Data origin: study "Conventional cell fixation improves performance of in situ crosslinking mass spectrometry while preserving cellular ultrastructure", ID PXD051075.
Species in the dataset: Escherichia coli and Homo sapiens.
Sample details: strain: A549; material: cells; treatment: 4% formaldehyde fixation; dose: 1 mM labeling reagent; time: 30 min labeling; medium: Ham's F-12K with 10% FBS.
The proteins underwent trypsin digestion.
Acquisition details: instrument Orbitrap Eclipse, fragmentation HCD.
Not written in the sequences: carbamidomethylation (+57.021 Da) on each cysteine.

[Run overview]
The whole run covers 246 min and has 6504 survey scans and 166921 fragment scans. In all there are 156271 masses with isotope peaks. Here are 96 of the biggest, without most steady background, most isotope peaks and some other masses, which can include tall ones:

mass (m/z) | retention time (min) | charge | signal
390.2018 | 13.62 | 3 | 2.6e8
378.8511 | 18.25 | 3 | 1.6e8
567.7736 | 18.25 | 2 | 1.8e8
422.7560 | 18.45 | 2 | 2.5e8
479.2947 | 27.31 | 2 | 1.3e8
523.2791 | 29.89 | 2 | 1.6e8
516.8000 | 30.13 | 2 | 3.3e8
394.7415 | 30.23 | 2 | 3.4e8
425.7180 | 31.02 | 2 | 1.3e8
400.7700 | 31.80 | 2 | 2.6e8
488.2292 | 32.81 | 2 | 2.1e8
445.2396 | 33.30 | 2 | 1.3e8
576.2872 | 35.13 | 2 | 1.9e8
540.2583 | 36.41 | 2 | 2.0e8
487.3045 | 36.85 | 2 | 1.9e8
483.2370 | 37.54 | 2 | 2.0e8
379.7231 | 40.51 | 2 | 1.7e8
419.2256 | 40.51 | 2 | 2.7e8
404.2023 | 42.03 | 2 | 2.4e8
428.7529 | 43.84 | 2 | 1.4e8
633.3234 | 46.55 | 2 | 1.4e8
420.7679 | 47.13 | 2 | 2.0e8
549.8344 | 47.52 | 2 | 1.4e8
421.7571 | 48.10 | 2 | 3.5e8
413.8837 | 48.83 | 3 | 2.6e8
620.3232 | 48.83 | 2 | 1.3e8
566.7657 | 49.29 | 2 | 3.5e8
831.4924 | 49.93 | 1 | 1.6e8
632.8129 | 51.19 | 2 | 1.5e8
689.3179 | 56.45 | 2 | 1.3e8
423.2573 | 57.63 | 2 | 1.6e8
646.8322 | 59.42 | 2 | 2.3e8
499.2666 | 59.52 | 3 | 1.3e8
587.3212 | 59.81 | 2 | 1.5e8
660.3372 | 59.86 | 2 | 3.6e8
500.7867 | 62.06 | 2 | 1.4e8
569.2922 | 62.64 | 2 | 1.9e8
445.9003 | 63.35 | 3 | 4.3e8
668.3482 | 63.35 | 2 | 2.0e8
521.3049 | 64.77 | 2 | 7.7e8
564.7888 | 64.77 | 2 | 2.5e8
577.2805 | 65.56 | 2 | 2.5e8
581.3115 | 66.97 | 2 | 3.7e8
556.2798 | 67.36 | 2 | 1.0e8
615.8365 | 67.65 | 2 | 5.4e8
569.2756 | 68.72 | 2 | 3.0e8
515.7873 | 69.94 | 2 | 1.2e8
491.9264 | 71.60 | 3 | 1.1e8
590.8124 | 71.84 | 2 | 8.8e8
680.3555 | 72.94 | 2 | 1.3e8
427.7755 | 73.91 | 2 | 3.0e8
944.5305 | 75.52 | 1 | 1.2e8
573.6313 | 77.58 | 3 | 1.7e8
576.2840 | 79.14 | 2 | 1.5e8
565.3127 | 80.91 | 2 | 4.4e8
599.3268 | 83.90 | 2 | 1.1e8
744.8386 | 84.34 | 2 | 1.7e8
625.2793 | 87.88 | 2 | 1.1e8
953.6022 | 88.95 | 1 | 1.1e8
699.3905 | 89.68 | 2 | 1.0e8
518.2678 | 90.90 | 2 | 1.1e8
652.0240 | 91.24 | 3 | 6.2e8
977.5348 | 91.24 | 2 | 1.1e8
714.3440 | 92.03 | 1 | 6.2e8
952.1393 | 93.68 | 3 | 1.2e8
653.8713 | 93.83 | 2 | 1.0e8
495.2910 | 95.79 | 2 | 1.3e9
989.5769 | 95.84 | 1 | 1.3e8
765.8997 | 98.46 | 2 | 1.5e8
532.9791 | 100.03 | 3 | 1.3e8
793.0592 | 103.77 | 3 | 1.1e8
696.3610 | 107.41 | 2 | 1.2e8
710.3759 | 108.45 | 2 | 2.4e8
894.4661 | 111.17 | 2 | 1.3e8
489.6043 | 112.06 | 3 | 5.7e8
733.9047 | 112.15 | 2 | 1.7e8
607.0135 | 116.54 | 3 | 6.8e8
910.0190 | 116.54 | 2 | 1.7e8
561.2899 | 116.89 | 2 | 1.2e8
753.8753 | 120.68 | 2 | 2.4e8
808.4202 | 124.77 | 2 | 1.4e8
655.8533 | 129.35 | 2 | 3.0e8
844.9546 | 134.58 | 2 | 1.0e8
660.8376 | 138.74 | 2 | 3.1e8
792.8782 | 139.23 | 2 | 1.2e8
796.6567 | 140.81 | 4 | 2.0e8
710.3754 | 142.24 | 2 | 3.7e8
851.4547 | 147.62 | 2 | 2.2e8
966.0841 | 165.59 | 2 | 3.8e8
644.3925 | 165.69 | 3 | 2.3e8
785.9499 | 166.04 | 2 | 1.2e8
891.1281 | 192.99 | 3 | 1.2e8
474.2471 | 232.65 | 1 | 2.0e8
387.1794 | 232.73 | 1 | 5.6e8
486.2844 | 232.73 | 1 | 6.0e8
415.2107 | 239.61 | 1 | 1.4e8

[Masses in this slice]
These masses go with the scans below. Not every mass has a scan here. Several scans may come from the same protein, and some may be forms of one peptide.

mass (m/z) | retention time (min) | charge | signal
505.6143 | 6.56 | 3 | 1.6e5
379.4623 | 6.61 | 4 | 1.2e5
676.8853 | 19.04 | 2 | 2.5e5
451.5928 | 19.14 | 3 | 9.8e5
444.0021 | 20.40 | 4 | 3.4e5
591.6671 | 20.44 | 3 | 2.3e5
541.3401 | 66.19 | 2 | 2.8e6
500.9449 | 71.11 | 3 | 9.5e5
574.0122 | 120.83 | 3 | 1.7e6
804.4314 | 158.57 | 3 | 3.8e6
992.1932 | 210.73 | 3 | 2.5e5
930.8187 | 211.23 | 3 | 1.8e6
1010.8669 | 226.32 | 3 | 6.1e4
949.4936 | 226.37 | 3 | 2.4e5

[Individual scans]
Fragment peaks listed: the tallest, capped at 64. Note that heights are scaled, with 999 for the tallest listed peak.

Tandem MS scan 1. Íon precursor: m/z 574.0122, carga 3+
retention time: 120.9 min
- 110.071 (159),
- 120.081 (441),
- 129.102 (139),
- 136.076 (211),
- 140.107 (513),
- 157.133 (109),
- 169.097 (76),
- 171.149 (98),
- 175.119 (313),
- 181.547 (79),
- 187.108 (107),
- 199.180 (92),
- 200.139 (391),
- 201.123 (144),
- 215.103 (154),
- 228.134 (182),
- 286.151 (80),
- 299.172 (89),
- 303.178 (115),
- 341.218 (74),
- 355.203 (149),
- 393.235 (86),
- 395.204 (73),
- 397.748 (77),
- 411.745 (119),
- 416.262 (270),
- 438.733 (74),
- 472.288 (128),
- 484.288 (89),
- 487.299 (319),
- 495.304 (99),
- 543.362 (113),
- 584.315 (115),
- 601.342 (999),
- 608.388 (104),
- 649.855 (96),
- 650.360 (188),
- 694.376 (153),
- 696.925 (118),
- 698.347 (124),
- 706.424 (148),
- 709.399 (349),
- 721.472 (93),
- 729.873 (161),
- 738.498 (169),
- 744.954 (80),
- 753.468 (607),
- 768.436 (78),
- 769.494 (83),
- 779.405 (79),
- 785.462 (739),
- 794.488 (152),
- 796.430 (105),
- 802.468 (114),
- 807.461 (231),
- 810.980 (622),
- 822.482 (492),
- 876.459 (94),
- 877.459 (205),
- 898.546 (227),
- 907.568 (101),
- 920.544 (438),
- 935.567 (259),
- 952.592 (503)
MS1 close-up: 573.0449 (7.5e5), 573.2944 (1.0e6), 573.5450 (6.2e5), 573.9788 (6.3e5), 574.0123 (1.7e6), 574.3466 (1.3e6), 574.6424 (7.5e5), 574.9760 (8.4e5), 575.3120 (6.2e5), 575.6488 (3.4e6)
Marked peaks:
175.119: y1 +R
303.178: y2 +Q
416.262: y3 +L
487.299: y4 +A
601.342: y5 +N
785.462: y6 +K[Propionyl]
393.235: y6 2+
898.546: y7 +L
696.925: y11 2+
753.468: y12 2+ +I
810.980: y13 2+ +D
215.103: b2 +VD
484.288: b4 +IR
709.399: b6 +PQ
355.203: b6 2+
822.482: b7 +L
411.745: b7 2+
935.567: b8 +L
286.151: y2-NH3
584.315: y5-NH3
768.436: y6-NH3
744.954: y12-NH3 2+
802.468: y13-NH3 2+
187.108: a2
794.488: a7
907.568: a8
299.172: int(K[Propionyl]N)
495.304: int(IRPQ)
Interpretation: VDIRPQLLK[Propionyl]NALQR
Confidence: 0.90
Lower-ranked matches: n/a
Source protein: Heterochromatin protein 1-binding protein 3 (HP1BP3, Q5SSJ5)

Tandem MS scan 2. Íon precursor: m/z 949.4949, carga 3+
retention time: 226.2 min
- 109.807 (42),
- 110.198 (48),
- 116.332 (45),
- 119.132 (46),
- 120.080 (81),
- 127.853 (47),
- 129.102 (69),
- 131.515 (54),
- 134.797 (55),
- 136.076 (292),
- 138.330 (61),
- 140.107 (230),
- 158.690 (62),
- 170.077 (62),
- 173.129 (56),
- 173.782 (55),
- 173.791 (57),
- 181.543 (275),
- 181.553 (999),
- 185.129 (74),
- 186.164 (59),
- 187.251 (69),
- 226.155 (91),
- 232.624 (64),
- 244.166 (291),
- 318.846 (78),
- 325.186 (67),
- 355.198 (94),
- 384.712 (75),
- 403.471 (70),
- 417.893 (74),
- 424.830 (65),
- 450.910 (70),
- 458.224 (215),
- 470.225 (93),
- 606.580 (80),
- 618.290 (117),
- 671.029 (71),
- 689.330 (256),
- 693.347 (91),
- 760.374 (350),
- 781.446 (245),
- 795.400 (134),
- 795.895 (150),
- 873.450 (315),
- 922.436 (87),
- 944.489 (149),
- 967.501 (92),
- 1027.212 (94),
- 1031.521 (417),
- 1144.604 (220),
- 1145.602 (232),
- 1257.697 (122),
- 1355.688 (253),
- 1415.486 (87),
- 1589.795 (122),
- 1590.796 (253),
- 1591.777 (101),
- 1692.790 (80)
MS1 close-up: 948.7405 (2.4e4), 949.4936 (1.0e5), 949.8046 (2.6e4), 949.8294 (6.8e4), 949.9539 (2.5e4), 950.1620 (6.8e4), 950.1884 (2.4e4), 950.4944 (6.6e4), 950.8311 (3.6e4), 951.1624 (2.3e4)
Marked peaks:
244.166: y2 +PK
618.290: y5 +MNE
689.330: y6 +A
760.374: y7 +A
873.450: y8 +I
944.489: y9 +A
1031.521: y10 +S
1144.604: y11 +L
1257.697: y12 +I
458.224: b4
781.446: b7 +PLL
1355.688: b13
1589.795: b15 +YA
795.400: b15 2+
129.102: y1-H2O
226.155: y2-H2O
355.198: y3-H2O
470.225: y4-NH3
967.501: y18-H2O 2+
185.129: int(AI)
136.076: Y immonium
795.895: b15 2+ isotope
1145.602: y11 isotope
Interpretation: SGEK[Propionyl]PLLGGSLMEYAILSAIAAMNEPK
Confidence: 0.35
Lower-ranked matches: n/a
Source protein: Heterochromatin protein 1-binding protein 3 (HP1BP3, Q5SSJ5), if the peptide is right

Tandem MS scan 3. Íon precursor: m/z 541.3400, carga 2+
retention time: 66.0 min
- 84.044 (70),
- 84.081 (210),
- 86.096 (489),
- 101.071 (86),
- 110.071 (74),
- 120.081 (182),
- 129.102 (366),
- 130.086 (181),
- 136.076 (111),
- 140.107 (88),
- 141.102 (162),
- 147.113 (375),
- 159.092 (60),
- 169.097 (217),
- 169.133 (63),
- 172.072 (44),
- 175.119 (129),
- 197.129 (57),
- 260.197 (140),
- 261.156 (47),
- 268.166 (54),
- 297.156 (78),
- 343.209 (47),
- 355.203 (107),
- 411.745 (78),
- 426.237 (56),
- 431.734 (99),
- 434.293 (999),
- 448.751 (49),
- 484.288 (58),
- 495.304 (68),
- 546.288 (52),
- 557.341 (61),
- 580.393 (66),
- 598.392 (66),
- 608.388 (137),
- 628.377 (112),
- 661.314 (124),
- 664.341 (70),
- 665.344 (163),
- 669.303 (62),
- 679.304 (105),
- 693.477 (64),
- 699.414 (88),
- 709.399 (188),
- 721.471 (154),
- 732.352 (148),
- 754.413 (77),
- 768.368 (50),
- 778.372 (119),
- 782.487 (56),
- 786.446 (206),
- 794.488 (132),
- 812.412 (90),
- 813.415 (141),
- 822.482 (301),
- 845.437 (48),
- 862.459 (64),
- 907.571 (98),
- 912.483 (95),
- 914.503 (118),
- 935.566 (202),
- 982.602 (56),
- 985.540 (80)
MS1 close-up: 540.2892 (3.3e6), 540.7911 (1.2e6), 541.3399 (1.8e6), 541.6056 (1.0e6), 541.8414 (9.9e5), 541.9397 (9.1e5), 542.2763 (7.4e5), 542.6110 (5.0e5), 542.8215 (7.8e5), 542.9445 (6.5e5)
Compared with scan 1, the neutral mass is about 638.35 Da lighter. Recurring here: that scan's b4, b6, b6 2+, b7, b7 2+ and b8. Moved by the same mass, divided by the ion's charge: that scan's y6 to 147.113 (y1 here), y7 to 260.197 (y2 here), y12 2+ to 434.293 (y7 2+ here).
Marked peaks:
147.113: y1 +K
260.197: y2 +L
598.392: y5 +PQL
434.293: y7 2+ +IR
982.602: y8 +D
484.288: b4
709.399: b6 +PQ
355.203: b6 2+
822.482: b7 +L
411.745: b7 2+
935.566: b8 +L
129.102: y1-H2O
130.086: y1-NH3
794.488: a7
907.571: a8
495.304: int(IRPQ)
84.044: Q-NH3 immonium
84.081: K-NH3 immonium
86.096: L/I immonium
101.071: Q immonium
Interpretation: VDIRPQLLK
Confidence: 0.99
Lower-ranked matches: n/a
Source protein: Heterochromatin protein 1-binding protein 3 (HP1BP3, Q5SSJ5)

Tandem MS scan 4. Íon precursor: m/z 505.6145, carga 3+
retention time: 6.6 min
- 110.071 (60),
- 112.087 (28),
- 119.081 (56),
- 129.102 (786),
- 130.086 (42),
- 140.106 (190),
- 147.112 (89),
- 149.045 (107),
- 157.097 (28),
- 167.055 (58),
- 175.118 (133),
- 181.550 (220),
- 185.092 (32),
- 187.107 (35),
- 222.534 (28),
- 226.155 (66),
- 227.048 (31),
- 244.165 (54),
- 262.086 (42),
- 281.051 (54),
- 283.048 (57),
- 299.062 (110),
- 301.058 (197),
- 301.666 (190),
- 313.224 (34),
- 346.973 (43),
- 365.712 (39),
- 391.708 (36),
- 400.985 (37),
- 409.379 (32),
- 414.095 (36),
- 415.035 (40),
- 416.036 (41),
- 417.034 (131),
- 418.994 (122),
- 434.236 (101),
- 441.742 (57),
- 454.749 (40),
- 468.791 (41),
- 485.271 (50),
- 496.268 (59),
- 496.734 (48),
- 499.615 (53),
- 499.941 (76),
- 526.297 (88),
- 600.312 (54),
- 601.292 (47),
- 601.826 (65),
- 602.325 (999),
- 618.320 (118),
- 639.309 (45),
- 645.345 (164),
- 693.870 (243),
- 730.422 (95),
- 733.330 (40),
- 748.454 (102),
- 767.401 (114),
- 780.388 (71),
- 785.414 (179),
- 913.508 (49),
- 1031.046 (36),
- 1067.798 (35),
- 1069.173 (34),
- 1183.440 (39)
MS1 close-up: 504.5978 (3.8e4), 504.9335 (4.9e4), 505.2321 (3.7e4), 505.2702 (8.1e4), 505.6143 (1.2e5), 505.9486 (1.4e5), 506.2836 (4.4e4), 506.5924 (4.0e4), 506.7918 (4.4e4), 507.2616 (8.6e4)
Marked peaks:
175.118: y1 +R
434.236: y4 +TSA
602.325: y6 +PA
301.666: y6 2+
730.422: y7 +K
365.712: y7 2+
601.826: y12 2+
645.345: y13 2+ +S
693.870: y14 2+ +P
226.155: b2 +KP
157.097: b3 2+ +S
601.292: b7
785.414: b8 +K[Propionyl]
913.508: b9 +K
767.401: b8-H2O
499.615: prec-H2O 3+
499.941: prec-NH3 3+
185.092: int(PS)
313.224: int(K[Propionyl]K)
112.087: R-NH3 immonium
Interpretation: KPSGGSSK[Propionyl]KPATSAR
Confidence: 0.90
Lower-ranked matches: n/a
Source protein: Heterochromatin protein 1-binding protein 3 (HP1BP3, Q5SSJ5)

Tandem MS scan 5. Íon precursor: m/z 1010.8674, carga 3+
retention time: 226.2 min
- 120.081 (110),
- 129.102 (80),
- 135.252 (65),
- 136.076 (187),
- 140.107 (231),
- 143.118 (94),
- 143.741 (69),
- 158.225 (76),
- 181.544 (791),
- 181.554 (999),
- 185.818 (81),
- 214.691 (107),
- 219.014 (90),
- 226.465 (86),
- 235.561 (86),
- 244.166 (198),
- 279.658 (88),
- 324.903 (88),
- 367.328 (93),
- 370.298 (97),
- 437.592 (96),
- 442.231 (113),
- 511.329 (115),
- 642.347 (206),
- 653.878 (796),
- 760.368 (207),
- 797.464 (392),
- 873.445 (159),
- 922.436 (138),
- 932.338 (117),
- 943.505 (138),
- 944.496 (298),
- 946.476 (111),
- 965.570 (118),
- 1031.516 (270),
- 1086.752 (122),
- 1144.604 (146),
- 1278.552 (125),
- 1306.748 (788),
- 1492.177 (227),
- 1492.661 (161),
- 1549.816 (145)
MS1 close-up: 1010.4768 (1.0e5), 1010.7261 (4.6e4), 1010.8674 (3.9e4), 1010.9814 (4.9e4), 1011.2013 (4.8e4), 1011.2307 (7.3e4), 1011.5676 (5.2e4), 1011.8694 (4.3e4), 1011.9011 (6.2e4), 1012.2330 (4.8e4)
Marked peaks:
244.166: y2 +PK
760.368: y7
873.445: y8 +I
944.496: y9 +A
1031.516: y10 +S
1144.604: y11 +L
642.347: b5
965.570: b8 +PLL
129.102: y1-H2O
136.076: Y immonium
Interpretation: K[Propionyl]SGEK[Propionyl]PLLGGSLMEYAILSAIAAMNEPK
Confidence: 0.40
Lower-ranked matches: n/a
Source protein: Heterochromatin protein 1-binding protein 3 (HP1BP3, Q5SSJ5), if the peptide is right

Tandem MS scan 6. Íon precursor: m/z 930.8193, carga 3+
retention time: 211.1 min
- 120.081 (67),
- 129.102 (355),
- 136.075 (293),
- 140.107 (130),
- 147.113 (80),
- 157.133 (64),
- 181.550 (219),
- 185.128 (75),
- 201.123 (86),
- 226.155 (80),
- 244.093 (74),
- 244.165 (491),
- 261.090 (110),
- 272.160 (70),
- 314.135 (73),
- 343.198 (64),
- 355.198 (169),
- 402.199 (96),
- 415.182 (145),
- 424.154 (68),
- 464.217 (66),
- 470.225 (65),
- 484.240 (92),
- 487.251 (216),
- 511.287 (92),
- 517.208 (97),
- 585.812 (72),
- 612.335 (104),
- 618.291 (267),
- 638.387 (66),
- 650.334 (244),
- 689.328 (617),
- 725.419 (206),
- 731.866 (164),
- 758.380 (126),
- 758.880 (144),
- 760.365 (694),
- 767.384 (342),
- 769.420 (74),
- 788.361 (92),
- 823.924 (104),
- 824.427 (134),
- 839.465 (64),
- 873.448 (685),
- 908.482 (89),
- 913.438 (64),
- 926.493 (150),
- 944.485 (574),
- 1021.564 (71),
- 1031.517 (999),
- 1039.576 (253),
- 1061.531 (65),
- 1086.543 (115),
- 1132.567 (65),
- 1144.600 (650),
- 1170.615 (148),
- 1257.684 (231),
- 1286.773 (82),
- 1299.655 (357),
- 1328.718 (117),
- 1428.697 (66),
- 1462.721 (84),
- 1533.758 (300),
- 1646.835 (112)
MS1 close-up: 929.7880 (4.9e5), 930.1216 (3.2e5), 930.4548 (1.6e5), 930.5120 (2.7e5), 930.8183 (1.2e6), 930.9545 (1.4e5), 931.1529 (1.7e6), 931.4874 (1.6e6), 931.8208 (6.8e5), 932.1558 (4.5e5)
Marked peaks:
147.113: y1 +K
244.165: y2 +P
487.251: y4 +NE
618.291: y5 +M
689.328: y6 +A
760.365: y7 +A
873.448: y8 +I
944.485: y9 +A
1031.517: y10 +S
1144.600: y11 +L
1257.684: y12 +I
1328.718: y13 +A
402.199: b4
612.335: b6 +PL
725.419: b7 +L
839.465: b9 +GG
926.493: b10 +S
1039.576: b11 +L
1170.615: b12 +M
585.812: b12 2+
1299.655: b13 +E
650.334: b13 2+
1462.721: b14 +Y
731.866: b14 2+
1533.758: b15 +A
767.384: b15 2+
1646.835: b16 +I
823.924: b16 2+
129.102: y1-H2O
226.155: y2-H2O
355.198: y3-H2O
470.225: y4-NH3
908.482: b10-H2O
1021.564: b11-H2O
511.287: b11-H2O 2+
758.380: b15-H2O 2+
157.133: int(AI-CO)
185.128: int(AI)
201.123: int(SL)
244.093: int(NE)
261.090: int(ME)
272.160: int(LSA)
343.198: int(SAIA)
424.154: int(MEY)
136.075: Y immonium
758.880: b15-H2O 2+ isotope
824.427: b16 2+ isotope
Interpretation: SGEKPLLGGSLMEYAILSAIAAMNEPK
Confidence: 0.99
Lower-ranked matches: n/a
Source protein: Heterochromatin protein 1-binding protein 3 (HP1BP3, Q5SSJ5)

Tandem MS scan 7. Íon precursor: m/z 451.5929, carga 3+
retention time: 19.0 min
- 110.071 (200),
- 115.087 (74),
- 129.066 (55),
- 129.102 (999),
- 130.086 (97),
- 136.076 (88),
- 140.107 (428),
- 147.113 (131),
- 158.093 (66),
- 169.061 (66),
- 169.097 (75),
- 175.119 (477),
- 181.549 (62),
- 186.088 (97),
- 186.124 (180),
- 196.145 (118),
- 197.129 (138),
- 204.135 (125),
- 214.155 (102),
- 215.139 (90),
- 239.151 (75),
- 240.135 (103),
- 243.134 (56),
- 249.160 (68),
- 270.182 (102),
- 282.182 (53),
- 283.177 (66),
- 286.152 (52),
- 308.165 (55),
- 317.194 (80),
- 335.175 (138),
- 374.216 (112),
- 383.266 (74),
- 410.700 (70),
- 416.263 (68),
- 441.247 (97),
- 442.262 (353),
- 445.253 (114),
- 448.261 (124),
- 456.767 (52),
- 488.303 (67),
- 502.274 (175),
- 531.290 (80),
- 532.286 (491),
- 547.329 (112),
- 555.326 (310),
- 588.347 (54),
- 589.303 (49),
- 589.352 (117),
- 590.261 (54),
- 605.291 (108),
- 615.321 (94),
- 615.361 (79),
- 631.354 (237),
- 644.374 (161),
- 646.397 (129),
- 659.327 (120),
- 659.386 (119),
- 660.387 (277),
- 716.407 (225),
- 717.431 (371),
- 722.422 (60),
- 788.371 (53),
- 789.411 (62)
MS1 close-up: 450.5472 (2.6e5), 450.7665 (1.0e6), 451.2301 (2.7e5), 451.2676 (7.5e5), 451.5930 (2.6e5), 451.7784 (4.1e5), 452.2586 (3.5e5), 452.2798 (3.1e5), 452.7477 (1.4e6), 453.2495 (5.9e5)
Marked peaks:
175.119: y1 +R
374.216: y3 +AQ
445.253: y4 +A
532.286: y5 +S
631.354: y6 +V
456.767: y8 2+ +PK[Propionyl]
441.247: b5
722.422: b7 +PK[Propionyl]
158.093: y1-NH3
286.152: y2-NH3
Interpretation: GSKPAPK[Propionyl]VSAAQR
Confidence: 0.90
Lower-ranked matches: n/a
Source protein: Heterochromatin protein 1-binding protein 3 (HP1BP3, Q5SSJ5)

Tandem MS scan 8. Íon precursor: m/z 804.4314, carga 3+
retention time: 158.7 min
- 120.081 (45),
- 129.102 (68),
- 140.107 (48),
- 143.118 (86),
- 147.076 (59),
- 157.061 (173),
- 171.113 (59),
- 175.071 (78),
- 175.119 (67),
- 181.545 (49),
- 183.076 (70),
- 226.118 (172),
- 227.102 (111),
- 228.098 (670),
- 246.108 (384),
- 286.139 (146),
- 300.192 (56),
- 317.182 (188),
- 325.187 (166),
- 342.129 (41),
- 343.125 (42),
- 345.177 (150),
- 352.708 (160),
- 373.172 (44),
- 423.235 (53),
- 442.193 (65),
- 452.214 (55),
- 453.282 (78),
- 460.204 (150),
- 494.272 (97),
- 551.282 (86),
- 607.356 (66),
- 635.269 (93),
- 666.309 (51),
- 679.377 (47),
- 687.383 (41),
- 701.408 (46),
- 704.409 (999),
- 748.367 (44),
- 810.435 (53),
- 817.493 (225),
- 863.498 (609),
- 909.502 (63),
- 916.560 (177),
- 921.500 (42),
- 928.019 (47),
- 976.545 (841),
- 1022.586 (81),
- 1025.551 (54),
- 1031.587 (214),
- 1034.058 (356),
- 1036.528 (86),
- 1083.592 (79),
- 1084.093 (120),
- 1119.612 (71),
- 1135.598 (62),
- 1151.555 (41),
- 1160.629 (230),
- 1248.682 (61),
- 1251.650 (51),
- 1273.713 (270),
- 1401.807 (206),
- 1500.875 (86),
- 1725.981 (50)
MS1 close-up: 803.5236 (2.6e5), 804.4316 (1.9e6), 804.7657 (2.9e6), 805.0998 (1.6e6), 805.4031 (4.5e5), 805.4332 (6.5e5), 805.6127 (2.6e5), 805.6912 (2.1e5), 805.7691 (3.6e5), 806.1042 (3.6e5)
Marked peaks:
175.119: y1 +R
423.235: y3 +FT
494.272: y4 +A
607.356: y5 +L
704.409: y6 +P
352.708: y6 2+
817.493: y7 +L
916.560: y8 +V
1031.587: y9 +D
1160.629: y10 +E
1273.713: y11 +L
1401.807: y12 +K
701.408: y12 2+
1500.875: y13 +V
1725.981: y15 +PQ
863.498: y15 2+
928.019: y16 2+ +E
976.545: y17 2+ +P
1034.058: y18 2+ +D
1083.592: y19 2+ +V
175.071: b2 +SS
246.108: b3 +A
345.177: b4 +V
460.204: b5 +D
1251.650: b12
748.367: b14 2+ +ED
687.383: y6-NH3
1025.551: y18-NH3 2+
157.061: b2-H2O
228.098: b3-H2O
442.193: b5-H2O
147.076: a2
317.182: a4
143.118: int(AV-CO)
171.113: int(AV)
226.118: int(PQ)
227.102: int(PE)
286.139: int(AVD)
325.187: int(PQV)
342.129: int(DPE)
373.172: int(SAVD)
452.214: int(PEPQ)
453.282: int(PQVK)
551.282: int(PEPQV)
679.377: int(PEPQVK)
120.081: F immonium
1084.093: y19 2+ isotope
Interpretation: SSAVDPEPQVKLEDVLPLAFTR
Confidence: 0.99
Lower-ranked matches: n/a
Source protein: Heterochromatin protein 1-binding protein 3 (HP1BP3, Q5SSJ5)

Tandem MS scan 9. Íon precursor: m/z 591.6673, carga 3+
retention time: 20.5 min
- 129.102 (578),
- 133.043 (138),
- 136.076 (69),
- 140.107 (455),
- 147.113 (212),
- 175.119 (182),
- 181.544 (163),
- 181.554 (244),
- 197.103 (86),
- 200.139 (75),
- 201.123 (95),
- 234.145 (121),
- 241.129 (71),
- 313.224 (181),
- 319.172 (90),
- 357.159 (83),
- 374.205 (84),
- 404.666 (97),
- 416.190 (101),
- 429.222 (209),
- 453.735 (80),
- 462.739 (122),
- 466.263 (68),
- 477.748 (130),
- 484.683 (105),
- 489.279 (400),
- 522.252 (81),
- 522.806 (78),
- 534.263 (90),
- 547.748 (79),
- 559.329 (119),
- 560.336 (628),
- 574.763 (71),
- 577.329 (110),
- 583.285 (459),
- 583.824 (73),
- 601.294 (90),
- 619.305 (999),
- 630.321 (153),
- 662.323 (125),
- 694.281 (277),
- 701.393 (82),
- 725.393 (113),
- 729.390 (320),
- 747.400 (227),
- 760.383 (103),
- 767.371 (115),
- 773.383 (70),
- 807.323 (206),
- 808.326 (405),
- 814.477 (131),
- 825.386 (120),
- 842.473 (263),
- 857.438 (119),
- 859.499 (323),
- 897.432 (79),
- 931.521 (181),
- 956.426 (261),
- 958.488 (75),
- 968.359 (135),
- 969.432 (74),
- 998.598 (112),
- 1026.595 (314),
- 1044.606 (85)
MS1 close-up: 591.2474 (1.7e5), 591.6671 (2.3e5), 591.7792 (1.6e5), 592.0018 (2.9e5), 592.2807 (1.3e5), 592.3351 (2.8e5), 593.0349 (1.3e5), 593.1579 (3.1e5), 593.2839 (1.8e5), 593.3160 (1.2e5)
Marked peaks:
147.113: y1 +K
234.145: y2 +S
522.252: y6
619.305: y7 +P
747.400: y8 +K
374.205: y8 2+
931.521: y9 +K[Propionyl]
466.263: y9 2+
1044.606: y10 +I
522.806: y10 2+
630.321: b6
729.390: b7 +V
842.473: b8 +I
1026.595: b9 +K[Propionyl]
129.102: y1-H2O
601.294: y7-H2O
241.129: b2-NH3
701.393: a7
814.477: a8
998.598: a9
Interpretation: TRPSSTVIK[Propionyl]KPSGGSSK
Confidence: 0.90
Lower-ranked matches: n/a
Source protein: Heterochromatin protein 1-binding protein 3 (HP1BP3, Q5SSJ5)

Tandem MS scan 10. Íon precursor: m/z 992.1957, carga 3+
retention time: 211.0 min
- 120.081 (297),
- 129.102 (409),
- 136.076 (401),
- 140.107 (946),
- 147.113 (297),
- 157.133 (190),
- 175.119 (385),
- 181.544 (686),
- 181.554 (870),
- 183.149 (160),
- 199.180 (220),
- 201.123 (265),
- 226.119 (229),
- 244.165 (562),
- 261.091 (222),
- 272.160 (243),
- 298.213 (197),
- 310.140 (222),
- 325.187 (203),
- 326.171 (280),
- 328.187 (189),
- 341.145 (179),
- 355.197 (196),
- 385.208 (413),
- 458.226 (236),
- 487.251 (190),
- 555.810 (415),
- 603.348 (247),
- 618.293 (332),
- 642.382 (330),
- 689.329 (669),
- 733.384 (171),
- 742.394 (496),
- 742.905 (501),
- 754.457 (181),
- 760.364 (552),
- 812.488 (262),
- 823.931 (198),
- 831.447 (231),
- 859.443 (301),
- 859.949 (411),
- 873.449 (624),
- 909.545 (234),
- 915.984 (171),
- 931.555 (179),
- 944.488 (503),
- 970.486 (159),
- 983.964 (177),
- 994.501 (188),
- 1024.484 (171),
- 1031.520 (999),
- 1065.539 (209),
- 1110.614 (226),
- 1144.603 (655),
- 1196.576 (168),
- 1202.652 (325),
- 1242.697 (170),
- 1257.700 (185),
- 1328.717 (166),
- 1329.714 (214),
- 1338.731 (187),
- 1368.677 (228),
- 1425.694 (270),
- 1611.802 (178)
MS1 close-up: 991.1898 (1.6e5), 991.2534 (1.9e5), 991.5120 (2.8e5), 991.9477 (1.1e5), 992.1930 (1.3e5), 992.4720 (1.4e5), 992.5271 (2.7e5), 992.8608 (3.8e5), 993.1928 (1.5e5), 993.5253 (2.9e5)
Compared with scan 6, this peptide measures about 184.13 Da heavier. The peaks in common include that scan's y5, y6, y7, y8, y9, y10, y11 and y13. Moved by the same mass, divided by the ion's charge: scan 6's b7 to 909.545 (b8 here), b10 to 1110.614 (b11 here), b13 2+ to 742.394 (b14 2+ here), b14 2+ to 823.931 (b15 2+ here), b15 2+ to 859.443 (b16 2+ here).
Marked peaks:
147.113: y1 +K
244.165: y2 +P
487.251: y4 +NE
618.293: y5 +M
689.329: y6 +A
760.364: y7 +A
873.449: y8 +I
944.488: y9 +A
1031.520: y10 +S
1144.603: y11 +L
1328.717: y13 +AI
272.160: b2 +K[Propionyl]S
458.226: b4 +GE
909.545: b8
1110.614: b11 +GGS
555.810: b11 2+
742.394: b14 2+ +LME
823.931: b15 2+ +Y
859.443: b16 2+ +A
915.984: b17 2+ +I
129.102: y1-H2O
355.197: y3-H2O
603.348: b12-H2O 2+
733.384: b14-H2O 2+
157.133: a1
201.123: int(SL)
261.091: int(ME)
298.213: int(AIL)
341.145: int(NEP)
136.076: Y immonium
859.949: b16 2+ isotope
1329.714: y13 isotope
Interpretation: K[Propionyl]SGEKPLLGGSLMEYAILSAIAAMNEPK
Confidence: 0.55
Lower-ranked matches: [Propionyl]-KSGEKPLLGGSLMEYAILSAIAAMNEPK - 0.30
Source protein: Heterochromatin protein 1-binding protein 3 (HP1BP3, Q5SSJ5)

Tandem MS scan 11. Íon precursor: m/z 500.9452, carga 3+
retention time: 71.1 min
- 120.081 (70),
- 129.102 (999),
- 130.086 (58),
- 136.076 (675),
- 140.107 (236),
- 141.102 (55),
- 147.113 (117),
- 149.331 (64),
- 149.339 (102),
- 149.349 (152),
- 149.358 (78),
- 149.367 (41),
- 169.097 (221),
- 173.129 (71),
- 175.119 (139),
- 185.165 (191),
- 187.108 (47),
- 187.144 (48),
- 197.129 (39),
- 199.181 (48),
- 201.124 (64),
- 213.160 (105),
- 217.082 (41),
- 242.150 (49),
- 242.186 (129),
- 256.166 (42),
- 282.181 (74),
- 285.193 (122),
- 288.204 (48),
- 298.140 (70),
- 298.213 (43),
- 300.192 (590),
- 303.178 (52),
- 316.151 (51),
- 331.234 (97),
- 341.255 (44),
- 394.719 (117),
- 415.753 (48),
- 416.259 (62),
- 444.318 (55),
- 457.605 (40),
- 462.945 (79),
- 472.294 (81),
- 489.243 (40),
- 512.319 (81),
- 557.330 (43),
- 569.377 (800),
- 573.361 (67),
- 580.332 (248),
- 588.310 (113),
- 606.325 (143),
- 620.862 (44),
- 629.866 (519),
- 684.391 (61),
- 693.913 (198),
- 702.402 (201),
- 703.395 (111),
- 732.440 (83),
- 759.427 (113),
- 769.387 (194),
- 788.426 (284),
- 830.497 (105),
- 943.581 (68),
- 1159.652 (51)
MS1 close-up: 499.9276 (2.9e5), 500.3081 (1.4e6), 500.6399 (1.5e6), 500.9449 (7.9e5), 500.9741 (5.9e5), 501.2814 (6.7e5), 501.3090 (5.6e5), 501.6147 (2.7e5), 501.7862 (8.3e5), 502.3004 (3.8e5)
Marked peaks:
175.119: y1 +R
288.204: y2 +L
569.377: y4 +PK[Propionyl]
285.193: y4 2+
732.440: y5 +Y
606.325: b5
769.387: b6 +Y
588.310: b5-H2O
136.076: Y immonium
Interpretation: KYVSQYYPK[Propionyl]LR
Confidence: 0.90
Lower-ranked matches: n/a
Source protein: Heterochromatin protein 1-binding protein 3 (HP1BP3, Q5SSJ5)

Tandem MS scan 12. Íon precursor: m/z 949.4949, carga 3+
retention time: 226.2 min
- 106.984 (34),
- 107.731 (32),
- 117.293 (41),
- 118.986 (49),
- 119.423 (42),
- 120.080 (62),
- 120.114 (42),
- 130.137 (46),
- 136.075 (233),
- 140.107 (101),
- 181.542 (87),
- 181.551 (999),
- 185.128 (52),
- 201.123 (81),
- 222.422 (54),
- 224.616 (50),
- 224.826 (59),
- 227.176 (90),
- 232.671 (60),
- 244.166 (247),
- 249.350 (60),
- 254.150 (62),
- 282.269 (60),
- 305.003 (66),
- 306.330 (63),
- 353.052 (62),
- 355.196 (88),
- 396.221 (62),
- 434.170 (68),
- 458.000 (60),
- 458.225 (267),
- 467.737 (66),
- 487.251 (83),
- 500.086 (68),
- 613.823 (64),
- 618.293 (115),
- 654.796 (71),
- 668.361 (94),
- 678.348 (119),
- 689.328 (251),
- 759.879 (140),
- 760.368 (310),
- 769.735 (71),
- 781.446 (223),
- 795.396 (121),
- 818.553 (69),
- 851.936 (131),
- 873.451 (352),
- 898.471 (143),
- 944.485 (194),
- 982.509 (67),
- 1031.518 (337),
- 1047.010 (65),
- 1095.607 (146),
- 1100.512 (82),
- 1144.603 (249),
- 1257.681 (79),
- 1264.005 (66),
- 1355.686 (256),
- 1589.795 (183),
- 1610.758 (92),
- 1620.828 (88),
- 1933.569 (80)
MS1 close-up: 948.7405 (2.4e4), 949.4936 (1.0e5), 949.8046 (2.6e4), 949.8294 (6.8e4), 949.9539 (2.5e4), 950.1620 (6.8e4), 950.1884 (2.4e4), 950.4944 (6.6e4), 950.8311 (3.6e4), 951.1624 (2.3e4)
Marked peaks: no ion series assigned
Interpretation: no peptide assigned

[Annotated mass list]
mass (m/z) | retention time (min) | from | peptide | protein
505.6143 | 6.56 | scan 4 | KPSGGSSK[Propionyl]KPATSAR | HP1BP3
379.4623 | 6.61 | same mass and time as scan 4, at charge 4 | KPSGGSSK[Propionyl]KPATSAR | HP1BP3
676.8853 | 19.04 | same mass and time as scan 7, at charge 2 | GSKPAPK[Propionyl]VSAAQR | HP1BP3
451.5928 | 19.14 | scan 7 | GSKPAPK[Propionyl]VSAAQR | HP1BP3
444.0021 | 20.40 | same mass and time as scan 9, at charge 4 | TRPSSTVIK[Propionyl]KPSGGSSK | HP1BP3
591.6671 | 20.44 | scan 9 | TRPSSTVIK[Propionyl]KPSGGSSK | HP1BP3
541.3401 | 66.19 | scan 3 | VDIRPQLLK | HP1BP3
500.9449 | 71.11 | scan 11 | KYVSQYYPK[Propionyl]LR | HP1BP3
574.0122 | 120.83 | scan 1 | VDIRPQLLK[Propionyl]NALQR | HP1BP3
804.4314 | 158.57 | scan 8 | SSAVDPEPQVKLEDVLPLAFTR | HP1BP3
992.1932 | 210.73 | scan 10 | K[Propionyl]SGEKPLLGGSLMEYAILSAIAAMNEPK (site uncertain) | HP1BP3
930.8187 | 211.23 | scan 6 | SGEKPLLGGSLMEYAILSAIAAMNEPK | HP1BP3
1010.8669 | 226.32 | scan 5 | K[Propionyl]SGEK[Propionyl]PLLGGSLMEYAILSAIAAMNEPK (only a guess) | HP1BP3, if the peptide is right
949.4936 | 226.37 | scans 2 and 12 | SGEK[Propionyl]PLLGGSLMEYAILSAIAAMNEPK (only a guess) | HP1BP3, if the peptide is right

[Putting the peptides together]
- Scans 1, 3, 4, 6, 7, 8, 9, 10 and 11: 9 peptides of Heterochromatin protein 1-binding protein 3 (HP1BP3, Q5SSJ5). These scans cover residues 248-269, 283-307, 330-357, 476-488 and 509-532 of its 553 residues. Scans 2 and 5 may belong here too.